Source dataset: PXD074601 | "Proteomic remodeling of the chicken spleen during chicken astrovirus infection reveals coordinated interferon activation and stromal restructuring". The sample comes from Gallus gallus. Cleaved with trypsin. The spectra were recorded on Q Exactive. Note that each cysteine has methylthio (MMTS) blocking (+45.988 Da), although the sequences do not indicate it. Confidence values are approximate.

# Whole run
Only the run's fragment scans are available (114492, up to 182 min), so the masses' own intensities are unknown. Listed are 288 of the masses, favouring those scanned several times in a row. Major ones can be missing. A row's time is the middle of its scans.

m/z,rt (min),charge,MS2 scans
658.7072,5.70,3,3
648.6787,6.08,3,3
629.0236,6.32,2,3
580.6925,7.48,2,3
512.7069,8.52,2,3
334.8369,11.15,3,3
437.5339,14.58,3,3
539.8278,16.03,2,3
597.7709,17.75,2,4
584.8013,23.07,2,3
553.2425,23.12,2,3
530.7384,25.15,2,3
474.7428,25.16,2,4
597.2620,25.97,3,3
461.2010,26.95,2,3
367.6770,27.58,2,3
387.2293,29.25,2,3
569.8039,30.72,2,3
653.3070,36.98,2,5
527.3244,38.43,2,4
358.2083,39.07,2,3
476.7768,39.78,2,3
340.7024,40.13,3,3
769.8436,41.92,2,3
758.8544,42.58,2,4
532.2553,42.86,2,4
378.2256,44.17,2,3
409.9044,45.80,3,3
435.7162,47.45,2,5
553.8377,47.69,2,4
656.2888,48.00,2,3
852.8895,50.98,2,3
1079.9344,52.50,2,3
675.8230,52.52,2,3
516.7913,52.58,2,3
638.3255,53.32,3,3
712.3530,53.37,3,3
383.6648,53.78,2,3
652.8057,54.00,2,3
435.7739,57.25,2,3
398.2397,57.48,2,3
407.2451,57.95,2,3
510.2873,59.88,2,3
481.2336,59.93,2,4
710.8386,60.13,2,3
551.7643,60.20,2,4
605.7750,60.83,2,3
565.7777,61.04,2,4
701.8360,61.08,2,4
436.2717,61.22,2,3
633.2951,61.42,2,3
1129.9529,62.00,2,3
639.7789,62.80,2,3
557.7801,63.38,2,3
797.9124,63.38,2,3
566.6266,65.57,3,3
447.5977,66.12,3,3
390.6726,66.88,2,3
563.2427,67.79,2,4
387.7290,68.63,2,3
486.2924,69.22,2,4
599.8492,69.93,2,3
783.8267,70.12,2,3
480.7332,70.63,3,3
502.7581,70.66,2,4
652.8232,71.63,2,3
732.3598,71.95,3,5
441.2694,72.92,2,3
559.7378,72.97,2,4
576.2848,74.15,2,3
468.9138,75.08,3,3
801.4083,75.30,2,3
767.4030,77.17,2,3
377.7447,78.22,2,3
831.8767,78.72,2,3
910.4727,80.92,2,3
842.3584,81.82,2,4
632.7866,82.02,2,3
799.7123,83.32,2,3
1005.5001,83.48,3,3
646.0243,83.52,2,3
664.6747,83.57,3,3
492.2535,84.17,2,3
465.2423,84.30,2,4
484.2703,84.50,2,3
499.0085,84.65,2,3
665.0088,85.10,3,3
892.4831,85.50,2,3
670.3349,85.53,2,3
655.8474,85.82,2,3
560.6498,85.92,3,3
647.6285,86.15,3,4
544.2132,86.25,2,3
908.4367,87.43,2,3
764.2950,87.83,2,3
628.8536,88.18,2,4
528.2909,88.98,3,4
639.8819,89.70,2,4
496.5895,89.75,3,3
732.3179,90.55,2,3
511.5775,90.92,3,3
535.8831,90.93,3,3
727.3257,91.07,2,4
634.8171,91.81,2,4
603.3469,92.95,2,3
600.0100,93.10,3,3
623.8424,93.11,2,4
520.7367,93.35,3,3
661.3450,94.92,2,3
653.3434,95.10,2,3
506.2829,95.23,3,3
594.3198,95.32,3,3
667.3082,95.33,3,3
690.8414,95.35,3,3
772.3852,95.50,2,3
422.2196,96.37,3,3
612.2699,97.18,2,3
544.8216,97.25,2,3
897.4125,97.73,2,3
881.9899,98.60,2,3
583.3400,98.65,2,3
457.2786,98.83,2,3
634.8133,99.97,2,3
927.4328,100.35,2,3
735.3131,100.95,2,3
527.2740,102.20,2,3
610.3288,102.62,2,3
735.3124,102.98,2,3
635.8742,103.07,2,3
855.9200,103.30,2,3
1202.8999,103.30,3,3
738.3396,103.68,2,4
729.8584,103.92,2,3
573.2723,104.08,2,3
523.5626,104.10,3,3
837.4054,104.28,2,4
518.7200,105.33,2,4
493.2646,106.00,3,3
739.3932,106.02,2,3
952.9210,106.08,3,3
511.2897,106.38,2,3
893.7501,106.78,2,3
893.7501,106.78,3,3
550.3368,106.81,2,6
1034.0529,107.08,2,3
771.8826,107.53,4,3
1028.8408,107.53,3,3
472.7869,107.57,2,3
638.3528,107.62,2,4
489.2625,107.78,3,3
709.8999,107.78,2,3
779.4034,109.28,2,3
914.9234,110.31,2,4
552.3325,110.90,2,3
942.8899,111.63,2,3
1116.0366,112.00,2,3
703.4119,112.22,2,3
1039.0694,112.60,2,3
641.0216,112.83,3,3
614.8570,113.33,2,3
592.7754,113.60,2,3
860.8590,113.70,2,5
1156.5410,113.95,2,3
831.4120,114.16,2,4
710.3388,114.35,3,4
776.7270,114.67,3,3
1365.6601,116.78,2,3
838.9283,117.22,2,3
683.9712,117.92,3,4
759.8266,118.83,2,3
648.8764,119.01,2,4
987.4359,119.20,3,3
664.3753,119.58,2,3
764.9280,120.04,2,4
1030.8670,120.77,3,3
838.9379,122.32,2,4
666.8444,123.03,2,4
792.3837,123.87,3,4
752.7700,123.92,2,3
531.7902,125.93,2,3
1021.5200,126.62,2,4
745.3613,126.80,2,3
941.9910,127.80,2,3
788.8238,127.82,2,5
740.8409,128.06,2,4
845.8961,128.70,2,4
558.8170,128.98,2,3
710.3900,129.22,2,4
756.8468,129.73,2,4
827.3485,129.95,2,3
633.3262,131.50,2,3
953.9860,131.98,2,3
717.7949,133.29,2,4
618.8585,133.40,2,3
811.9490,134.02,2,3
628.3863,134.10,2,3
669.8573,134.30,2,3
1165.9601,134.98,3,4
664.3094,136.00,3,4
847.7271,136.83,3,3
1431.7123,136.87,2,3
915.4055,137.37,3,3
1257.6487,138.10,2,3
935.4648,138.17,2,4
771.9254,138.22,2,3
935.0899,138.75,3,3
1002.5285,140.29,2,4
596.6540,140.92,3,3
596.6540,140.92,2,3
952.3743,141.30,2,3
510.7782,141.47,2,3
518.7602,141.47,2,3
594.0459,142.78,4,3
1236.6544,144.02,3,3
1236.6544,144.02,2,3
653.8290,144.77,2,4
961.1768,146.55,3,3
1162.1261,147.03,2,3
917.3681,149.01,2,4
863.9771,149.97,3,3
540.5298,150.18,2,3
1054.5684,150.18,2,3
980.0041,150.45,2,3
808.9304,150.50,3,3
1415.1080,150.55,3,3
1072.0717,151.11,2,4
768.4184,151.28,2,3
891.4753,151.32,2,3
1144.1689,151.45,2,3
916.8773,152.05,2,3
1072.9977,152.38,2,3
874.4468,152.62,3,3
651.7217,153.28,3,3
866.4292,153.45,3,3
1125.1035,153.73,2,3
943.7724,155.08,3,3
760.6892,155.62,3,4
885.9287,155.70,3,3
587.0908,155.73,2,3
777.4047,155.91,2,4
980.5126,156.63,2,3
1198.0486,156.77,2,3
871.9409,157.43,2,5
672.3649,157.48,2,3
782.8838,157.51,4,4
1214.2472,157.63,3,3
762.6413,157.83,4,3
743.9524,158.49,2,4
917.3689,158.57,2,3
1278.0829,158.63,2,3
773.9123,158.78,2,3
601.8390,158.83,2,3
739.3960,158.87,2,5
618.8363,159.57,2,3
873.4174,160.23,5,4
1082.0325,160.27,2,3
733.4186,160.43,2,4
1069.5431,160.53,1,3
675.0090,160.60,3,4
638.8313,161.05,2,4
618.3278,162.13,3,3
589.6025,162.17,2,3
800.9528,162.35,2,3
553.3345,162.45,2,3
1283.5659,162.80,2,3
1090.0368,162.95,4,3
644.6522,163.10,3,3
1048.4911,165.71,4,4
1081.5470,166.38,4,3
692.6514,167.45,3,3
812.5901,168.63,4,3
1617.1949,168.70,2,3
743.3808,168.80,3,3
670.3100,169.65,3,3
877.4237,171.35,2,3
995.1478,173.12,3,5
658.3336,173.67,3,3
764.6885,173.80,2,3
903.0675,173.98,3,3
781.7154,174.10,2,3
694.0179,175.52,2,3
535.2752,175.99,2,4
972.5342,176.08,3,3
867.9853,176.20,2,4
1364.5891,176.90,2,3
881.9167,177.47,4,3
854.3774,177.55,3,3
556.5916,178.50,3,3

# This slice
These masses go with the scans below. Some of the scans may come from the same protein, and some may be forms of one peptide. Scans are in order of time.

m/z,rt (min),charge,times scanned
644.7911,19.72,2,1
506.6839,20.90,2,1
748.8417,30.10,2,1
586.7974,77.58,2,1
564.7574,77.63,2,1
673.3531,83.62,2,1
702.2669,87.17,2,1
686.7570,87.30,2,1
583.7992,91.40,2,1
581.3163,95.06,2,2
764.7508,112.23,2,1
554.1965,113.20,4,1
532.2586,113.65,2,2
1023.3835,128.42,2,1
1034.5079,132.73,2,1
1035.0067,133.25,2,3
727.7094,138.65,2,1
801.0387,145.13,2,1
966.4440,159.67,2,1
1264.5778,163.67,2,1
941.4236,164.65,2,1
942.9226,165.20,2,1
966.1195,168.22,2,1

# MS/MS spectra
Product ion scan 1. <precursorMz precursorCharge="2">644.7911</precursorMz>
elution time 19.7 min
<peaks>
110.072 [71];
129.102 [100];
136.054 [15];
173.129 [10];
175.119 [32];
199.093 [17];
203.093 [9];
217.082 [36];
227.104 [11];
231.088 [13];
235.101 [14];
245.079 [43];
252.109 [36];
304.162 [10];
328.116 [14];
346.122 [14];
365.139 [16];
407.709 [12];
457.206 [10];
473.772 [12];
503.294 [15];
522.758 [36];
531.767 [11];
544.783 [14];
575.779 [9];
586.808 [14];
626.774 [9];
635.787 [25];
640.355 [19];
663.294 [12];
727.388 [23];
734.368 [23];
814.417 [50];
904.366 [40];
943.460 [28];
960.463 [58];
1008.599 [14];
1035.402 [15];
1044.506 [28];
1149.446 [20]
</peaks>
Best candidate: DETESSHNTLR
Confidence: 99%
Protein: Caspase recruitment domain-containing protein 11 (RCJMB04_5k17, Q5F3W0)
Assigned peaks:
mz,ion
110.072,H immonium
175.119,y1
217.082,a2
245.079,b2
252.109,internal-HN
328.116,b3-H2O
346.122,b3
407.709,y7(2+)
503.294,y4
522.758,y9(2+)
635.787,prec-H2O(2+)
640.355,y5
727.388,y6
814.417,y7
943.460,y8
1044.506,y9

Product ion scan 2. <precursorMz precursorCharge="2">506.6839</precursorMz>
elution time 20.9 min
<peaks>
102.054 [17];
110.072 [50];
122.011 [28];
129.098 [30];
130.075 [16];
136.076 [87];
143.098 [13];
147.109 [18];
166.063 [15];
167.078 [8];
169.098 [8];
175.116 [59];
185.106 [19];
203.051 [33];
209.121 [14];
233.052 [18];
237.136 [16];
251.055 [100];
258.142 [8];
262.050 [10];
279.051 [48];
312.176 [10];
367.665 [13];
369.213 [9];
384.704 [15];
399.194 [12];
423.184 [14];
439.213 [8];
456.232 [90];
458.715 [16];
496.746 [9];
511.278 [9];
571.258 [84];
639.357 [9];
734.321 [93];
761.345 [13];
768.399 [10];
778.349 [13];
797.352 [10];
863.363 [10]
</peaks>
Best candidate: CEYDGSHR
Confidence: 99%
Protein: Low-density lipoprotein receptor-related protein 1 (LRP1, P98157)
Assigned peaks:
mz,ion
102.054,E immonium
110.072,H immonium
122.011,a1
136.076,Y immonium
175.116,y1
251.055,a2
312.176,y2
367.665,y6(2+)
423.184,y7-H2O(2+)
456.232,y4
571.258,y5
734.321,y6
863.363,y7

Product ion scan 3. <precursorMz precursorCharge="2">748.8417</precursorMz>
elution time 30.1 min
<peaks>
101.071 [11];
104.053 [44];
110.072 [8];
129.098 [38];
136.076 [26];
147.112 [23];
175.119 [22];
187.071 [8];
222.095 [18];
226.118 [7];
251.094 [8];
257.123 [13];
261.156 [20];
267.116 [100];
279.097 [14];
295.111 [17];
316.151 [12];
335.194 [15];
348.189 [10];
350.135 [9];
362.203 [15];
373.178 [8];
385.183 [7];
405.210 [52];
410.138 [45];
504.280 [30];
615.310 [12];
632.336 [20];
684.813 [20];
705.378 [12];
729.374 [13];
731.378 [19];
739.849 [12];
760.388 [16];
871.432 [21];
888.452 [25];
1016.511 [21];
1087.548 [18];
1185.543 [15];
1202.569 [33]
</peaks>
Best candidate: MYDAQQQQVGSNK
Confidence: 99%
Protein: Low-density lipoprotein receptor-related protein 1 (LRP1, P98157)
Assigned peaks:
mz,ion
101.071,Q immonium
104.053,M immonium
136.076,Y immonium
147.112,y1
187.071,internal-DA
257.123,internal-QQ
261.156,y2
267.116,a2
279.097,internal-YD
295.111,b2
348.189,y3
350.135,internal-YDA
385.183,internal-QQQ
405.210,y4
410.138,b3
504.280,y5
615.310,y6-NH3
632.336,y6
760.388,y7
871.432,y8-NH3
888.452,y8
1016.511,y9
1087.548,y10
1185.543,y11-NH3
1202.569,y11

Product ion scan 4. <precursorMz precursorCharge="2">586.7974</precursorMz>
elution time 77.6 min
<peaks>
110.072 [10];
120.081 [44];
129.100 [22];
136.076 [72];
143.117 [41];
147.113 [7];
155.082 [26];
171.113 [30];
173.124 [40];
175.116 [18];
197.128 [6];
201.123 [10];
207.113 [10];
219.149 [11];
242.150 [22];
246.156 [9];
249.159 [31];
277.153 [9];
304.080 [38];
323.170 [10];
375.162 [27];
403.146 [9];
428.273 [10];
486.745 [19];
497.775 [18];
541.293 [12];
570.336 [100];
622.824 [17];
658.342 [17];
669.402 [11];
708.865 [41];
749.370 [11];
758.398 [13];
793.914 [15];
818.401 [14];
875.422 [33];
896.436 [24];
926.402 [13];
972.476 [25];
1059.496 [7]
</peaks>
Best candidate: SIPGCVPAVQR
Confidence: 90%
Assigned peaks:
mz,ion
201.123,b2
304.080,internal-PGC
403.146,internal-PGCV
486.745,y9(2+)
570.336,y5
669.402,y6
818.401,y7
875.422,y8
972.476,y9

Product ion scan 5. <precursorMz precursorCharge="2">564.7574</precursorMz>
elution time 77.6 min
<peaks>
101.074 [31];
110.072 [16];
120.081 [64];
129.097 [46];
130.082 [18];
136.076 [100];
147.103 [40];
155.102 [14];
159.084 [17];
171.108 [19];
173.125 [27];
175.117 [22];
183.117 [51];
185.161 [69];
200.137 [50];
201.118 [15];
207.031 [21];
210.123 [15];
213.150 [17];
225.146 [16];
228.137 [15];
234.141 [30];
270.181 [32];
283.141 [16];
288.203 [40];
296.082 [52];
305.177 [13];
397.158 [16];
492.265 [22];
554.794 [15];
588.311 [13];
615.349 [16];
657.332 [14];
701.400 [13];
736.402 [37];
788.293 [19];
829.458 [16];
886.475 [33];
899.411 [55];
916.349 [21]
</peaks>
Best candidate: VLQEDFTCK
Confidence: 90%
Protein: Low-density lipoprotein receptor-related protein 1 (LRP1, P98157)
Assigned peaks:
mz,ion
120.081,F immonium
397.158,y3
788.293,y6
916.349,y7

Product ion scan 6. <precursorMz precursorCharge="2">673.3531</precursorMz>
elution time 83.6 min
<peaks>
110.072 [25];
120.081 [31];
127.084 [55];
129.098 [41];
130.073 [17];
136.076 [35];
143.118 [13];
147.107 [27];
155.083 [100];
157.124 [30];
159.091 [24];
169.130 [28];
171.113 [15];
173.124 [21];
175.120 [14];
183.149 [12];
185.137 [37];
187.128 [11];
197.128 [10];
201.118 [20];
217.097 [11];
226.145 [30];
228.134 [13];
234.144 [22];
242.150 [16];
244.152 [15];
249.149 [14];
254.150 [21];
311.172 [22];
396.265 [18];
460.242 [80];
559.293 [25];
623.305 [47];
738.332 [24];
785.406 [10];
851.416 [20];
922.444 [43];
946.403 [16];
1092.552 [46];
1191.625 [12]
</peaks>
Best candidate: GPVGLAIDYPESK
Confidence: 99%
Protein: Low-density lipoprotein receptor-related protein 1 (LRP1, P98157)
Assigned peaks:
mz,ion
127.084,a2
136.076,Y immonium
143.118,internal-GL-CO
155.083,b2
171.113,internal-GL
197.128,internal-PV
234.144,y2
242.150,internal-GLA
254.150,b3
311.172,b4
460.242,y4
623.305,y5
738.332,y6
851.416,y7
922.444,y8
1092.552,y10
1191.625,y11

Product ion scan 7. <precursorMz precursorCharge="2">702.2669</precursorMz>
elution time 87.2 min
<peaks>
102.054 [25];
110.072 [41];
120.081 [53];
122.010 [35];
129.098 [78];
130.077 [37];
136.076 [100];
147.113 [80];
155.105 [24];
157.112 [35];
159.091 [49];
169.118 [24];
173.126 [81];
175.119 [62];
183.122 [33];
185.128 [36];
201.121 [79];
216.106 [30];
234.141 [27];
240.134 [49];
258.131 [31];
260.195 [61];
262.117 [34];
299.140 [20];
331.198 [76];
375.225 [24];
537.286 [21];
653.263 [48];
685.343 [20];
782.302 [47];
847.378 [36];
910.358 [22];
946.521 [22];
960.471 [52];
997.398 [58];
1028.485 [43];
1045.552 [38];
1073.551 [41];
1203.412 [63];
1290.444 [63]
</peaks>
Best candidate: LSGCSQECEDLK
Confidence: 99%
Protein: Low-density lipoprotein receptor-related protein 1 (LRP1, P98157)
Assigned peaks:
mz,ion
102.054,E immonium
147.113,y1
173.126,a2
201.121,b2
240.134,b3-H2O
260.195,y2
375.225,y3
653.263,y5
782.302,y6
910.358,y7
997.398,y8
1203.412,y10
1290.444,y11

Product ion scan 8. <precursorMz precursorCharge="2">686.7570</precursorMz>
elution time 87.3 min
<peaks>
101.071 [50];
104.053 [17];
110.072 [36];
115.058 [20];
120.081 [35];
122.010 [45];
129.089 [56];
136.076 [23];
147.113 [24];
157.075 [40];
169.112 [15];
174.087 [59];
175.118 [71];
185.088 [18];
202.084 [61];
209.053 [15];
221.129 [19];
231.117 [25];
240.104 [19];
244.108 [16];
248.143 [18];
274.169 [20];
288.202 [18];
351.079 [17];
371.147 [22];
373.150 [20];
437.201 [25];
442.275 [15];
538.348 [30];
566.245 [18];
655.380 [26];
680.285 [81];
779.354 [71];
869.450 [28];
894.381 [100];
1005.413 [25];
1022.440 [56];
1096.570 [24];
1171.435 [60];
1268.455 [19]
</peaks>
Best candidate: NSCQDVNECLR
Confidence: 99%
Protein: Low-density lipoprotein receptor-related protein 1 (LRP1, P98157)
Assigned peaks:
mz,ion
101.071,Q immonium
174.087,a2
175.118,y1
202.084,b2
288.202,y2
351.079,b3
437.201,y3
566.245,y4
680.285,y5
779.354,y6
894.381,y7
1005.413,y8-NH3
1022.440,y8
1171.435,y9

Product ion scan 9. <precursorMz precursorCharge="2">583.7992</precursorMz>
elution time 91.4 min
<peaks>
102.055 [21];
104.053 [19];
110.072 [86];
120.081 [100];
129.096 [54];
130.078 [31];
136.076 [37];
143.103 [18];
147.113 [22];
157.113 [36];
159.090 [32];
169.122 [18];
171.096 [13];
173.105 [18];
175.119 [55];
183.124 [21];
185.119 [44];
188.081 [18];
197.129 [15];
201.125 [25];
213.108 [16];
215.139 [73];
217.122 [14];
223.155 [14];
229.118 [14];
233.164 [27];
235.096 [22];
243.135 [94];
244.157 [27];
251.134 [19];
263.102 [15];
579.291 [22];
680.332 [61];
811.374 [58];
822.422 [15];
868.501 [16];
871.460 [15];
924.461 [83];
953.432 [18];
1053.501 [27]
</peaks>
Best candidate: IELMTFQER
Confidence: 99%
Protein: Caspase recruitment domain-containing protein 11 (RCJMB04_5k17, Q5F3W0)
Assigned peaks:
mz,ion
102.055,E immonium
104.053,M immonium
120.081,F immonium
175.119,y1
215.139,a2
243.135,b2
579.291,y4
680.332,y5
811.374,y6
924.461,y7
1053.501,y8

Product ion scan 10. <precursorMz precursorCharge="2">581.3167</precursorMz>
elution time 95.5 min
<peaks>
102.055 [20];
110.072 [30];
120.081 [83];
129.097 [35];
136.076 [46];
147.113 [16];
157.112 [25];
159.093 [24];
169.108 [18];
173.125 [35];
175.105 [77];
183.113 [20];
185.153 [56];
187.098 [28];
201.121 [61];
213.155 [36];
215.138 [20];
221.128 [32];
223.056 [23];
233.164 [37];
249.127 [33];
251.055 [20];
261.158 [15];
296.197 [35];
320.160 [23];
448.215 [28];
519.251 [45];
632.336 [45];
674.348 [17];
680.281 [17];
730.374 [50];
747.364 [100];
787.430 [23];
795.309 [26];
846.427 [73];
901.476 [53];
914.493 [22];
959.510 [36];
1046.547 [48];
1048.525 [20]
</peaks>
Best candidate: IFNLQEEIR
Confidence: 99%
Protein: Caspase recruitment domain-containing protein 11 (RCJMB04_5k17, Q5F3W0)
Assigned peaks:
mz,ion
102.055,E immonium
120.081,F immonium
233.164,a2
261.158,b2
674.348,y5
787.430,y6
901.476,y7
1048.525,y8

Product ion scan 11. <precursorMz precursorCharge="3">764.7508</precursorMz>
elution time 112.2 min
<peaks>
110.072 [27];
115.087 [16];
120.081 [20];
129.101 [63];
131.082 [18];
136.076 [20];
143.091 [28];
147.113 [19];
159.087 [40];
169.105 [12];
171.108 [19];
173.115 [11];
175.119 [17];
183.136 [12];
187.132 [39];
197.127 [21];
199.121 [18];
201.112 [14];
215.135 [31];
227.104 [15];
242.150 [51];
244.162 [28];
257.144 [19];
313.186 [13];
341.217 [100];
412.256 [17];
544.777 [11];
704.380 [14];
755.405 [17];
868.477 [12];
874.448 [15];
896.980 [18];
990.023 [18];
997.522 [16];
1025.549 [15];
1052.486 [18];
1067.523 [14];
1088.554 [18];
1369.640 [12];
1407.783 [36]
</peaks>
Best candidate: unidentified

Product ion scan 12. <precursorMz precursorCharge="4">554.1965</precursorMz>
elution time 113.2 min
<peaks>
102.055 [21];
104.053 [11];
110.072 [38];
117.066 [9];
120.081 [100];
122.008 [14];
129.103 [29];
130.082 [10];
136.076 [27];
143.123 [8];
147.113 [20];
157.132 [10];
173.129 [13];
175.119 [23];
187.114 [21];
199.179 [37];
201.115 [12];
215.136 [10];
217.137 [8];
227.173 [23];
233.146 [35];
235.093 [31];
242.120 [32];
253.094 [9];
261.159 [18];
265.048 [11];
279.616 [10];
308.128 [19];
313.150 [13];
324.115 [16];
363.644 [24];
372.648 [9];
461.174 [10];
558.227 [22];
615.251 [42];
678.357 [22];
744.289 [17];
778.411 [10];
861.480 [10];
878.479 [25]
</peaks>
Best candidate: LCN[Deamidated]GLHDCFDGSDEGPHCR
Confidence: 90%
Protein: Low-density lipoprotein receptor-related protein 1 (LRP1, P98157)
Assigned peaks:
mz,ion
102.055,E immonium
110.072,H immonium
120.081,F immonium
175.119,y1
235.093,a2
253.094,internal-HD
279.616,y4(2+)
308.128,y5(2+)
324.115,y2
363.644,y6-H2O(2+)
372.648,y6(2+)
461.174,y3
558.227,y4
615.251,y5
744.289,y6

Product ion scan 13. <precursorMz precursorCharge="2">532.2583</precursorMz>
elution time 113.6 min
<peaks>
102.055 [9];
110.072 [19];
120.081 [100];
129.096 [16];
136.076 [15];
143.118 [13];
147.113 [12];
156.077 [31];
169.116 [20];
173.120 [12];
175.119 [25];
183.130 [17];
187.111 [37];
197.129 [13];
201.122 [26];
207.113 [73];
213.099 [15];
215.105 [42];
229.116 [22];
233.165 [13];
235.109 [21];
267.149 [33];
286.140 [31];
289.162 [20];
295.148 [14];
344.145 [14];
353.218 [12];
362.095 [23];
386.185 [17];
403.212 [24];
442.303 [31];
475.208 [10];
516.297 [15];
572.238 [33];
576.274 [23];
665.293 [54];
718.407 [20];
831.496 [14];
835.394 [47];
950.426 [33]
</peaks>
Best candidate: LDGLCIPMR
Confidence: 99%
Protein: Low-density lipoprotein receptor-related protein 1 (LRP1, P98157)
Assigned peaks:
mz,ion
175.119,y1
201.122,a2
229.116,b2
286.140,b3
386.185,y3-NH3
403.212,y3
516.297,y4
665.293,y5
835.394,y7
950.426,y8

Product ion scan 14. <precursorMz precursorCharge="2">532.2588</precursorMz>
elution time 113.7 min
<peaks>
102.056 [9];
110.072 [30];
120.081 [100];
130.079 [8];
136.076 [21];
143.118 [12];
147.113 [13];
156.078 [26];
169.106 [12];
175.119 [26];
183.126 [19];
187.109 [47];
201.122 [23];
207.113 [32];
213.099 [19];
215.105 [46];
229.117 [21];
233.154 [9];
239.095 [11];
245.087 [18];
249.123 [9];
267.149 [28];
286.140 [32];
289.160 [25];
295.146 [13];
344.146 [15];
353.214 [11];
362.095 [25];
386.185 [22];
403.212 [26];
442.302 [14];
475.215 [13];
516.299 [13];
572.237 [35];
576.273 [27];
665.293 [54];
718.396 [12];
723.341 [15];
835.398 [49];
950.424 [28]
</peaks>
Same precursor as scan 13 and at about the same time. Shared peaks include scan 13's b2, b3, y1, y3, y4, y5, y7 and y8.
Best candidate: LDGLCIPMR
Confidence: 99%
Protein: Low-density lipoprotein receptor-related protein 1 (LRP1, P98157)
Assigned peaks:
mz,ion
175.119,y1
201.122,a2
229.117,b2
286.140,b3
386.185,y3-NH3
403.212,y3
516.299,y4
665.293,y5
835.398,y7
950.424,y8

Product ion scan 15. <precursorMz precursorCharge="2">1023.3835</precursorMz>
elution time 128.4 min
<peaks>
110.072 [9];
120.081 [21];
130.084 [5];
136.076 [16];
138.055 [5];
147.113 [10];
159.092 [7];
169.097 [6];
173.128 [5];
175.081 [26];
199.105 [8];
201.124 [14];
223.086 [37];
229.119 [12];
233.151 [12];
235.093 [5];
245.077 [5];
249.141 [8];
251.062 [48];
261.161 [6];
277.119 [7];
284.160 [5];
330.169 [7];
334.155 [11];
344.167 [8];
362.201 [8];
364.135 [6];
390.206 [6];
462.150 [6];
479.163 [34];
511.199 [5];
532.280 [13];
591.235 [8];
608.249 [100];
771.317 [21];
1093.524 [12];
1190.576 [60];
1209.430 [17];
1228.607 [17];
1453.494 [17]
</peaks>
Best candidate: TCIDIDECSTTYPCSQK with an M+1 precursor
Confidence: 99%
Protein: Low-density lipoprotein receptor-related protein 1 (LRP1, P98157)
Assigned peaks:
mz,ion
136.076,Y immonium
147.113,y1
362.201,y3
364.135,b3
479.163,b4
511.199,y4
591.235,y5-NH3
608.249,y5
771.317,y6
1209.430,y10
1453.494,y12

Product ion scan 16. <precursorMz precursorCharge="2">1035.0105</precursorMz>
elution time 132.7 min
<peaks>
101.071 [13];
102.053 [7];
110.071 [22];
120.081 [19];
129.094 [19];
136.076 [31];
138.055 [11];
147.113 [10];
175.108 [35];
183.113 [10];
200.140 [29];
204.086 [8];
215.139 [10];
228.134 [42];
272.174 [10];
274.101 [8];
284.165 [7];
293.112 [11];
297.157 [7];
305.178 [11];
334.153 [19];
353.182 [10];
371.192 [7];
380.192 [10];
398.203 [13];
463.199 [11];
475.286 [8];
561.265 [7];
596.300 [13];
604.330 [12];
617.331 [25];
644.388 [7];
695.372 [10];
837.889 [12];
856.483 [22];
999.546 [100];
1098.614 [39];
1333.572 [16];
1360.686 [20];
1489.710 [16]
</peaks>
Best candidate: NLSTYECIVPANIEAVSAK with an M+1 precursor
Confidence: 99%
Protein: Caspase recruitment domain-containing protein 11 (RCJMB04_5k17, Q5F3W0)
Assigned peaks:
mz,ion
136.076,Y immonium
147.113,y1
200.140,a2
228.134,b2
293.112,internal-YE
297.157,b3-H2O
305.178,y3
398.203,b4-H2O
475.286,y5
561.265,b5-H2O
596.300,internal-PANIEA
604.330,y6
999.546,y10
1098.614,y11
1360.686,y13

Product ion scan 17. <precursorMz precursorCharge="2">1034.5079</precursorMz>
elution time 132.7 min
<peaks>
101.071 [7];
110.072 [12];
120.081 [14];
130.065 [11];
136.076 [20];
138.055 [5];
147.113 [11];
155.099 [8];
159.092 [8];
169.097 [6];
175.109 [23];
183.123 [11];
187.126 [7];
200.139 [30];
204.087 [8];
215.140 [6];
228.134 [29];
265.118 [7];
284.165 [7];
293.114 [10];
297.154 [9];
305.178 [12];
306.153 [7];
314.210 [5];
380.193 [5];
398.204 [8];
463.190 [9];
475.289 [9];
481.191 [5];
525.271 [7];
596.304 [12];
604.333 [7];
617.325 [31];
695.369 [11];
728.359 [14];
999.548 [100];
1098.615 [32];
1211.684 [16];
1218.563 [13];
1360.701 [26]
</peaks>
Best candidate: NLSTYECIVPANIEAVSAK
Confidence: 99%
Protein: Caspase recruitment domain-containing protein 11 (RCJMB04_5k17, Q5F3W0)
Assigned peaks:
mz,ion
136.076,Y immonium
147.113,y1
169.097,internal-PA
200.139,a2
228.134,b2
265.118,internal-TY
293.114,internal-YE
297.154,b3-H2O
305.178,y3
398.204,b4-H2O
475.289,y5
481.191,internal-STYE
525.271,internal-PANIE
596.304,internal-PANIEA
604.333,y6
999.548,y10
1098.615,y11
1211.684,y12
1360.701,y13

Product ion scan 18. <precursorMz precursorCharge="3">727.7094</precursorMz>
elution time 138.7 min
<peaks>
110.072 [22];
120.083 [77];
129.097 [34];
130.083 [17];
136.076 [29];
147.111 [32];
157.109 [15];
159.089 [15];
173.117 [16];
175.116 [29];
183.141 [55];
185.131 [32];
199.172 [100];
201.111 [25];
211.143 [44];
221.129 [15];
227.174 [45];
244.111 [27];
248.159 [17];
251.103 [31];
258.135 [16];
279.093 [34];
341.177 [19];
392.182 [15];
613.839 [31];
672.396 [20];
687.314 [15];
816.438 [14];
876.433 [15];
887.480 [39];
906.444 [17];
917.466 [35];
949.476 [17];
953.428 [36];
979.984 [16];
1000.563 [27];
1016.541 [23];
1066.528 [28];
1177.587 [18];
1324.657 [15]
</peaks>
Best candidate: LLNSGGALEFDICKPDIVTK with an M+2 precursor
Confidence: 85%
Not ruled out: LLN[Deamidated]SGGALEFDICKPDIVTK with an M+1 precursor 5%
Protein: Caspase recruitment domain-containing protein 11 (RCJMB04_5k17, Q5F3W0)
Assigned peaks for the leading candidate:
mz,ion
130.083,y1-NH3
147.111,y1
227.174,b2
248.159,y2
341.177,internal-KPD
876.433,y16(2+)
949.476,y8
1177.587,y10
1324.657,y11

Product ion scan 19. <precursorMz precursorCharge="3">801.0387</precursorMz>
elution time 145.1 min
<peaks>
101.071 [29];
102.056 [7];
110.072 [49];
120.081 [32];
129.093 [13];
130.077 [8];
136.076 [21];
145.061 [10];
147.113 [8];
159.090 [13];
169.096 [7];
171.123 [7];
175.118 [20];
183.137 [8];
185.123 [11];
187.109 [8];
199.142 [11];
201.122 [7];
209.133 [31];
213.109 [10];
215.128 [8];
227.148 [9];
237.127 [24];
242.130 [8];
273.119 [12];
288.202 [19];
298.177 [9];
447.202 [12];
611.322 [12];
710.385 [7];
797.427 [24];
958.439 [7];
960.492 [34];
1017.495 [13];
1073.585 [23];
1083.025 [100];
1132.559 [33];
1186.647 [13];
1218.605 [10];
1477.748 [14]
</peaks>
Best candidate: SGQQ[Deamidated]SCEGVGSFLLYSVHEGIR with an M+1 precursor
Confidence: 65%
Not ruled out: SGQQSCEGVGSFLLYSVHEGIR with an M+2 precursor 25%; another sequence or form 10%
Protein: Low-density lipoprotein receptor-related protein 1 (LRP1, P98157)
Assigned peaks for the leading candidate:
mz,ion
101.071,Q immonium
102.056,E immonium
110.072,H immonium
120.081,F immonium
136.076,Y immonium
145.061,b2
175.118,y1
273.119,b3
288.202,y2
611.322,y5
710.385,y6
797.427,y7
960.492,y8
1073.585,y9
1186.647,y10

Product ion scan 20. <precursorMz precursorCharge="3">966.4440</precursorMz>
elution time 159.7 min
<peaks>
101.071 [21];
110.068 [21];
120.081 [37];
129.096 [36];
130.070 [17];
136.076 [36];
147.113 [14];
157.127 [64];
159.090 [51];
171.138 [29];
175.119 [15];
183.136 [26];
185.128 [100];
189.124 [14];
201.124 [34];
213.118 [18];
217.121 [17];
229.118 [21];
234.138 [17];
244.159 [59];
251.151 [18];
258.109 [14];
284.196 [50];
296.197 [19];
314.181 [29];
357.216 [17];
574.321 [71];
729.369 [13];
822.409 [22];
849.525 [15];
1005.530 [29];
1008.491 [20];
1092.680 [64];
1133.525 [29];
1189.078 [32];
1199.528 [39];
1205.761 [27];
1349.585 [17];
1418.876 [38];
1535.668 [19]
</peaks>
Best candidate: AIVVDPLN[Deamidated]GWMYWTDWEEDPKDSK with an M+2 precursor
Confidence: 90%
Protein: Low-density lipoprotein receptor-related protein 1 (LRP1, P98157)
Assigned peaks:
mz,ion
136.076,Y immonium
147.113,y1
159.090,W immonium
185.128,b2
217.121,y2-NH3
284.196,b3
574.321,y5
1133.525,y9
1199.528,y19(2+)
1349.585,y11
1535.668,y12

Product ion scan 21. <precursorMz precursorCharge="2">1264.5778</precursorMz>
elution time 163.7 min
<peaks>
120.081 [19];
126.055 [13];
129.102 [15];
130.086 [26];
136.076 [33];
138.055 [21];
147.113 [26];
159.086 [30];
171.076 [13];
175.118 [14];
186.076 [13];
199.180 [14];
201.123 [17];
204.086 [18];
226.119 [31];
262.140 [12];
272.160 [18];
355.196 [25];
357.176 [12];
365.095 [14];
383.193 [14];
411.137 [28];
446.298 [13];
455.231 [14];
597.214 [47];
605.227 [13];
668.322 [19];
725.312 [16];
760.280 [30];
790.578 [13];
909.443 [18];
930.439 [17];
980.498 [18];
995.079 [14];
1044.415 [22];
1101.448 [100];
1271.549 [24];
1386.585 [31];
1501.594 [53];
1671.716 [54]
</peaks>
Best candidate: TGLSNPDGLAVDWVGGNLYWCDK with an M+2 precursor
Confidence: 95%
Protein: Low-density lipoprotein receptor-related protein 1 (LRP1, P98157)
Assigned peaks:
mz,ion
129.102,y1-H2O
130.086,y1-NH3
136.076,Y immonium
147.113,y1
201.123,internal-LS
262.140,y2
272.160,b3
357.176,internal-DGLA
383.193,internal-PDGL
411.137,y3
455.231,b5-H2O
597.214,y4
725.312,b8-NH3
760.280,y5
1044.415,y8
1101.448,y9
1386.585,y11
1671.716,y14

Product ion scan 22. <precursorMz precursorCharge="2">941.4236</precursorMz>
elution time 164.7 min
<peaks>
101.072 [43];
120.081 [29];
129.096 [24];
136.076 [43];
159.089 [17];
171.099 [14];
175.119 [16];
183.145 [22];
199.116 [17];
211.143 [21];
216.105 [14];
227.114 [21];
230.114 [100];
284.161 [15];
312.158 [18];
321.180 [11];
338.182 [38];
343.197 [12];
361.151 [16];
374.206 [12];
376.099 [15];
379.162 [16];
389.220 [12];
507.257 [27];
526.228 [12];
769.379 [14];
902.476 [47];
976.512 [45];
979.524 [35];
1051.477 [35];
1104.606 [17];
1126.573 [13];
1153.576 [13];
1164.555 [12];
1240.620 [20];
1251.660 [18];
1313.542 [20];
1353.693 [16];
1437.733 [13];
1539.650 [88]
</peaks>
Best candidate: TQLPECLCPLEVTGMR
Confidence: 90%
Protein: Low-density lipoprotein receptor-related protein 1 (LRP1, P98157)
Assigned peaks:
mz,ion
101.072,Q immonium
175.119,y1
230.114,b2
343.197,b3
376.099,internal-PEC
902.476,y8
1051.477,y9
1164.555,y10
1313.542,y11
1539.650,y13
Probable co-eluting peptide: YSQFINFPIYVWSSK (2+), giving y3 321.180, b3 379.162, y4 507.257, b4 526.228, y8 979.524

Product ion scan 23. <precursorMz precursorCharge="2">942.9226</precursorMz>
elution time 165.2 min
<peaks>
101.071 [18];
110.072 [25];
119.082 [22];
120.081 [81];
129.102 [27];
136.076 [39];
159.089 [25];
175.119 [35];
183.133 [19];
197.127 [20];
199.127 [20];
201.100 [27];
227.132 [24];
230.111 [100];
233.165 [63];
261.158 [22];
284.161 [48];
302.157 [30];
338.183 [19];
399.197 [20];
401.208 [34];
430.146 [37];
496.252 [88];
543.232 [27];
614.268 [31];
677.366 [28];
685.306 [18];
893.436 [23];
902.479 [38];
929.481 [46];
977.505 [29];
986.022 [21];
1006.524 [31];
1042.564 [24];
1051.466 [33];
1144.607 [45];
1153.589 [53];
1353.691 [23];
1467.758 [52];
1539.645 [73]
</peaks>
Best candidate: TQLPECLCPLEVTGMR with an M+3 precursor
Confidence: 65%
Not ruled out: another sequence or form 35%
Protein: Low-density lipoprotein receptor-related protein 1 (LRP1, P98157), if the peptide is right
Assigned peaks:
mz,ion
101.071,Q immonium
175.119,y1
230.111,b2
902.479,y8
1051.466,y9
1539.645,y13

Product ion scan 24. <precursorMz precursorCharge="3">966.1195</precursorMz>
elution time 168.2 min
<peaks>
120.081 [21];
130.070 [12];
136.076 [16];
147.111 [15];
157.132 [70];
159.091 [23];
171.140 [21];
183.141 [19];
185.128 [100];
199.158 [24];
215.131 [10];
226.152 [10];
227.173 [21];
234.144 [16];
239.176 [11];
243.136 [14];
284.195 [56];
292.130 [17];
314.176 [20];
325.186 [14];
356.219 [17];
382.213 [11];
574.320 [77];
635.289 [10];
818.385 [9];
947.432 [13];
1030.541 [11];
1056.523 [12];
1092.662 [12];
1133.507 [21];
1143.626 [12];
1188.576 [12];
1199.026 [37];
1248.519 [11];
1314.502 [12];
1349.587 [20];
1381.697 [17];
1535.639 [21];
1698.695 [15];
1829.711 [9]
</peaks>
Best candidate: AIVVDPLNGWMYWTDWEEDPKDSK with an M+2 precursor
Confidence: 99%
Protein: Low-density lipoprotein receptor-related protein 1 (LRP1, P98157)
Assigned peaks:
mz,ion
136.076,Y immonium
147.111,y1
157.132,a2
159.091,W immonium
185.128,b2
226.152,internal-PK
234.144,y2
284.195,b3
325.186,internal-PLN
574.320,y5
818.385,y7
947.432,y8
1133.507,y9
1199.026,y19(2+)
1248.519,y10
1349.587,y11
1535.639,y12
1698.695,y13

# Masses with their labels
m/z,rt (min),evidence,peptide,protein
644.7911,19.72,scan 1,DETESSHNTLR,Caspase recruitment domain-containing protein 11 (Q5F3W0)
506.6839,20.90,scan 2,CEYDGSHR,LRP1
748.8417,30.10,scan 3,MYDAQQQQVGSNK,LRP1
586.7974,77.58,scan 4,SIPGCVPAVQR,-
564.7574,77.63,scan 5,VLQEDFTCK,LRP1
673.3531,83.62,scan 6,GPVGLAIDYPESK,LRP1
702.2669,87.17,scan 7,LSGCSQECEDLK,LRP1
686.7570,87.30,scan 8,NSCQDVNECLR,LRP1
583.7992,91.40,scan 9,IELMTFQER,Caspase recruitment domain-containing protein 11 (Q5F3W0)
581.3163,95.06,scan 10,IFNLQEEIR,Caspase recruitment domain-containing protein 11 (Q5F3W0)
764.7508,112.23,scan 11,unknown,-
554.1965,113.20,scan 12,LCN[Deamidated]GLHDCFDGSDEGPHCR,LRP1
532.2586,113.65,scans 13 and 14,LDGLCIPMR,LRP1
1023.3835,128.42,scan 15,TCIDIDECSTTYPCSQK with an M+1 precursor,LRP1
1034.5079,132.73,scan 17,NLSTYECIVPANIEAVSAK,Caspase recruitment domain-containing protein 11 (Q5F3W0)
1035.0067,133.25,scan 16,NLSTYECIVPANIEAVSAK with an M+1 precursor,Caspase recruitment domain-containing protein 11 (Q5F3W0)
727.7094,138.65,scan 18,LLNSGGALEFDICKPDIVTK with an M+2 precursor,Caspase recruitment domain-containing protein 11 (Q5F3W0)
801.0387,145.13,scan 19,SGQQ[Deamidated]SCEGVGSFLLYSVHEGIR with an M+1 precursor (uncertain),LRP1
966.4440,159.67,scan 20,AIVVDPLN[Deamidated]GWMYWTDWEEDPKDSK with an M+2 precursor,LRP1
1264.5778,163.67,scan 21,TGLSNPDGLAVDWVGGNLYWCDK with an M+2 precursor,LRP1
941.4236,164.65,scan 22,TQLPECLCPLEVTGMR,LRP1
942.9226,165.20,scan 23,TQLPECLCPLEVTGMR with an M+3 precursor (uncertain),"LRP1, if the peptide is right"
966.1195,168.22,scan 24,AIVVDPLNGWMYWTDWEEDPKDSK with an M+2 precursor,LRP1

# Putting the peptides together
- Scans 1, 9, 10, 16, 17 and 18: 5 peptides of Caspase recruitment domain-containing protein 11 (RCJMB04_5k17, Q5F3W0). These scans cover residues 173-181, 325-333, 875-885, 1008-1027 and 1046-1064 of its 1170 residues.
- Scans 2, 3, 5, 6, 7, 8, 12, 13, 14, 15, 19, 20, 21, 22 and 24: 13 peptides of Low-density lipoprotein receptor-related protein 1 (LRP1, P98157). These scans cover residues 93-111, 654-677, 792-804, 1069-1077, 1741-1753, 1877-1898, 2398-2405, 2504-2512, 2946-2957, 2976-2992, 3096-3118, 3818-3828 and 4392-4407 of its 4543 residues. Scan 23 may belong here too.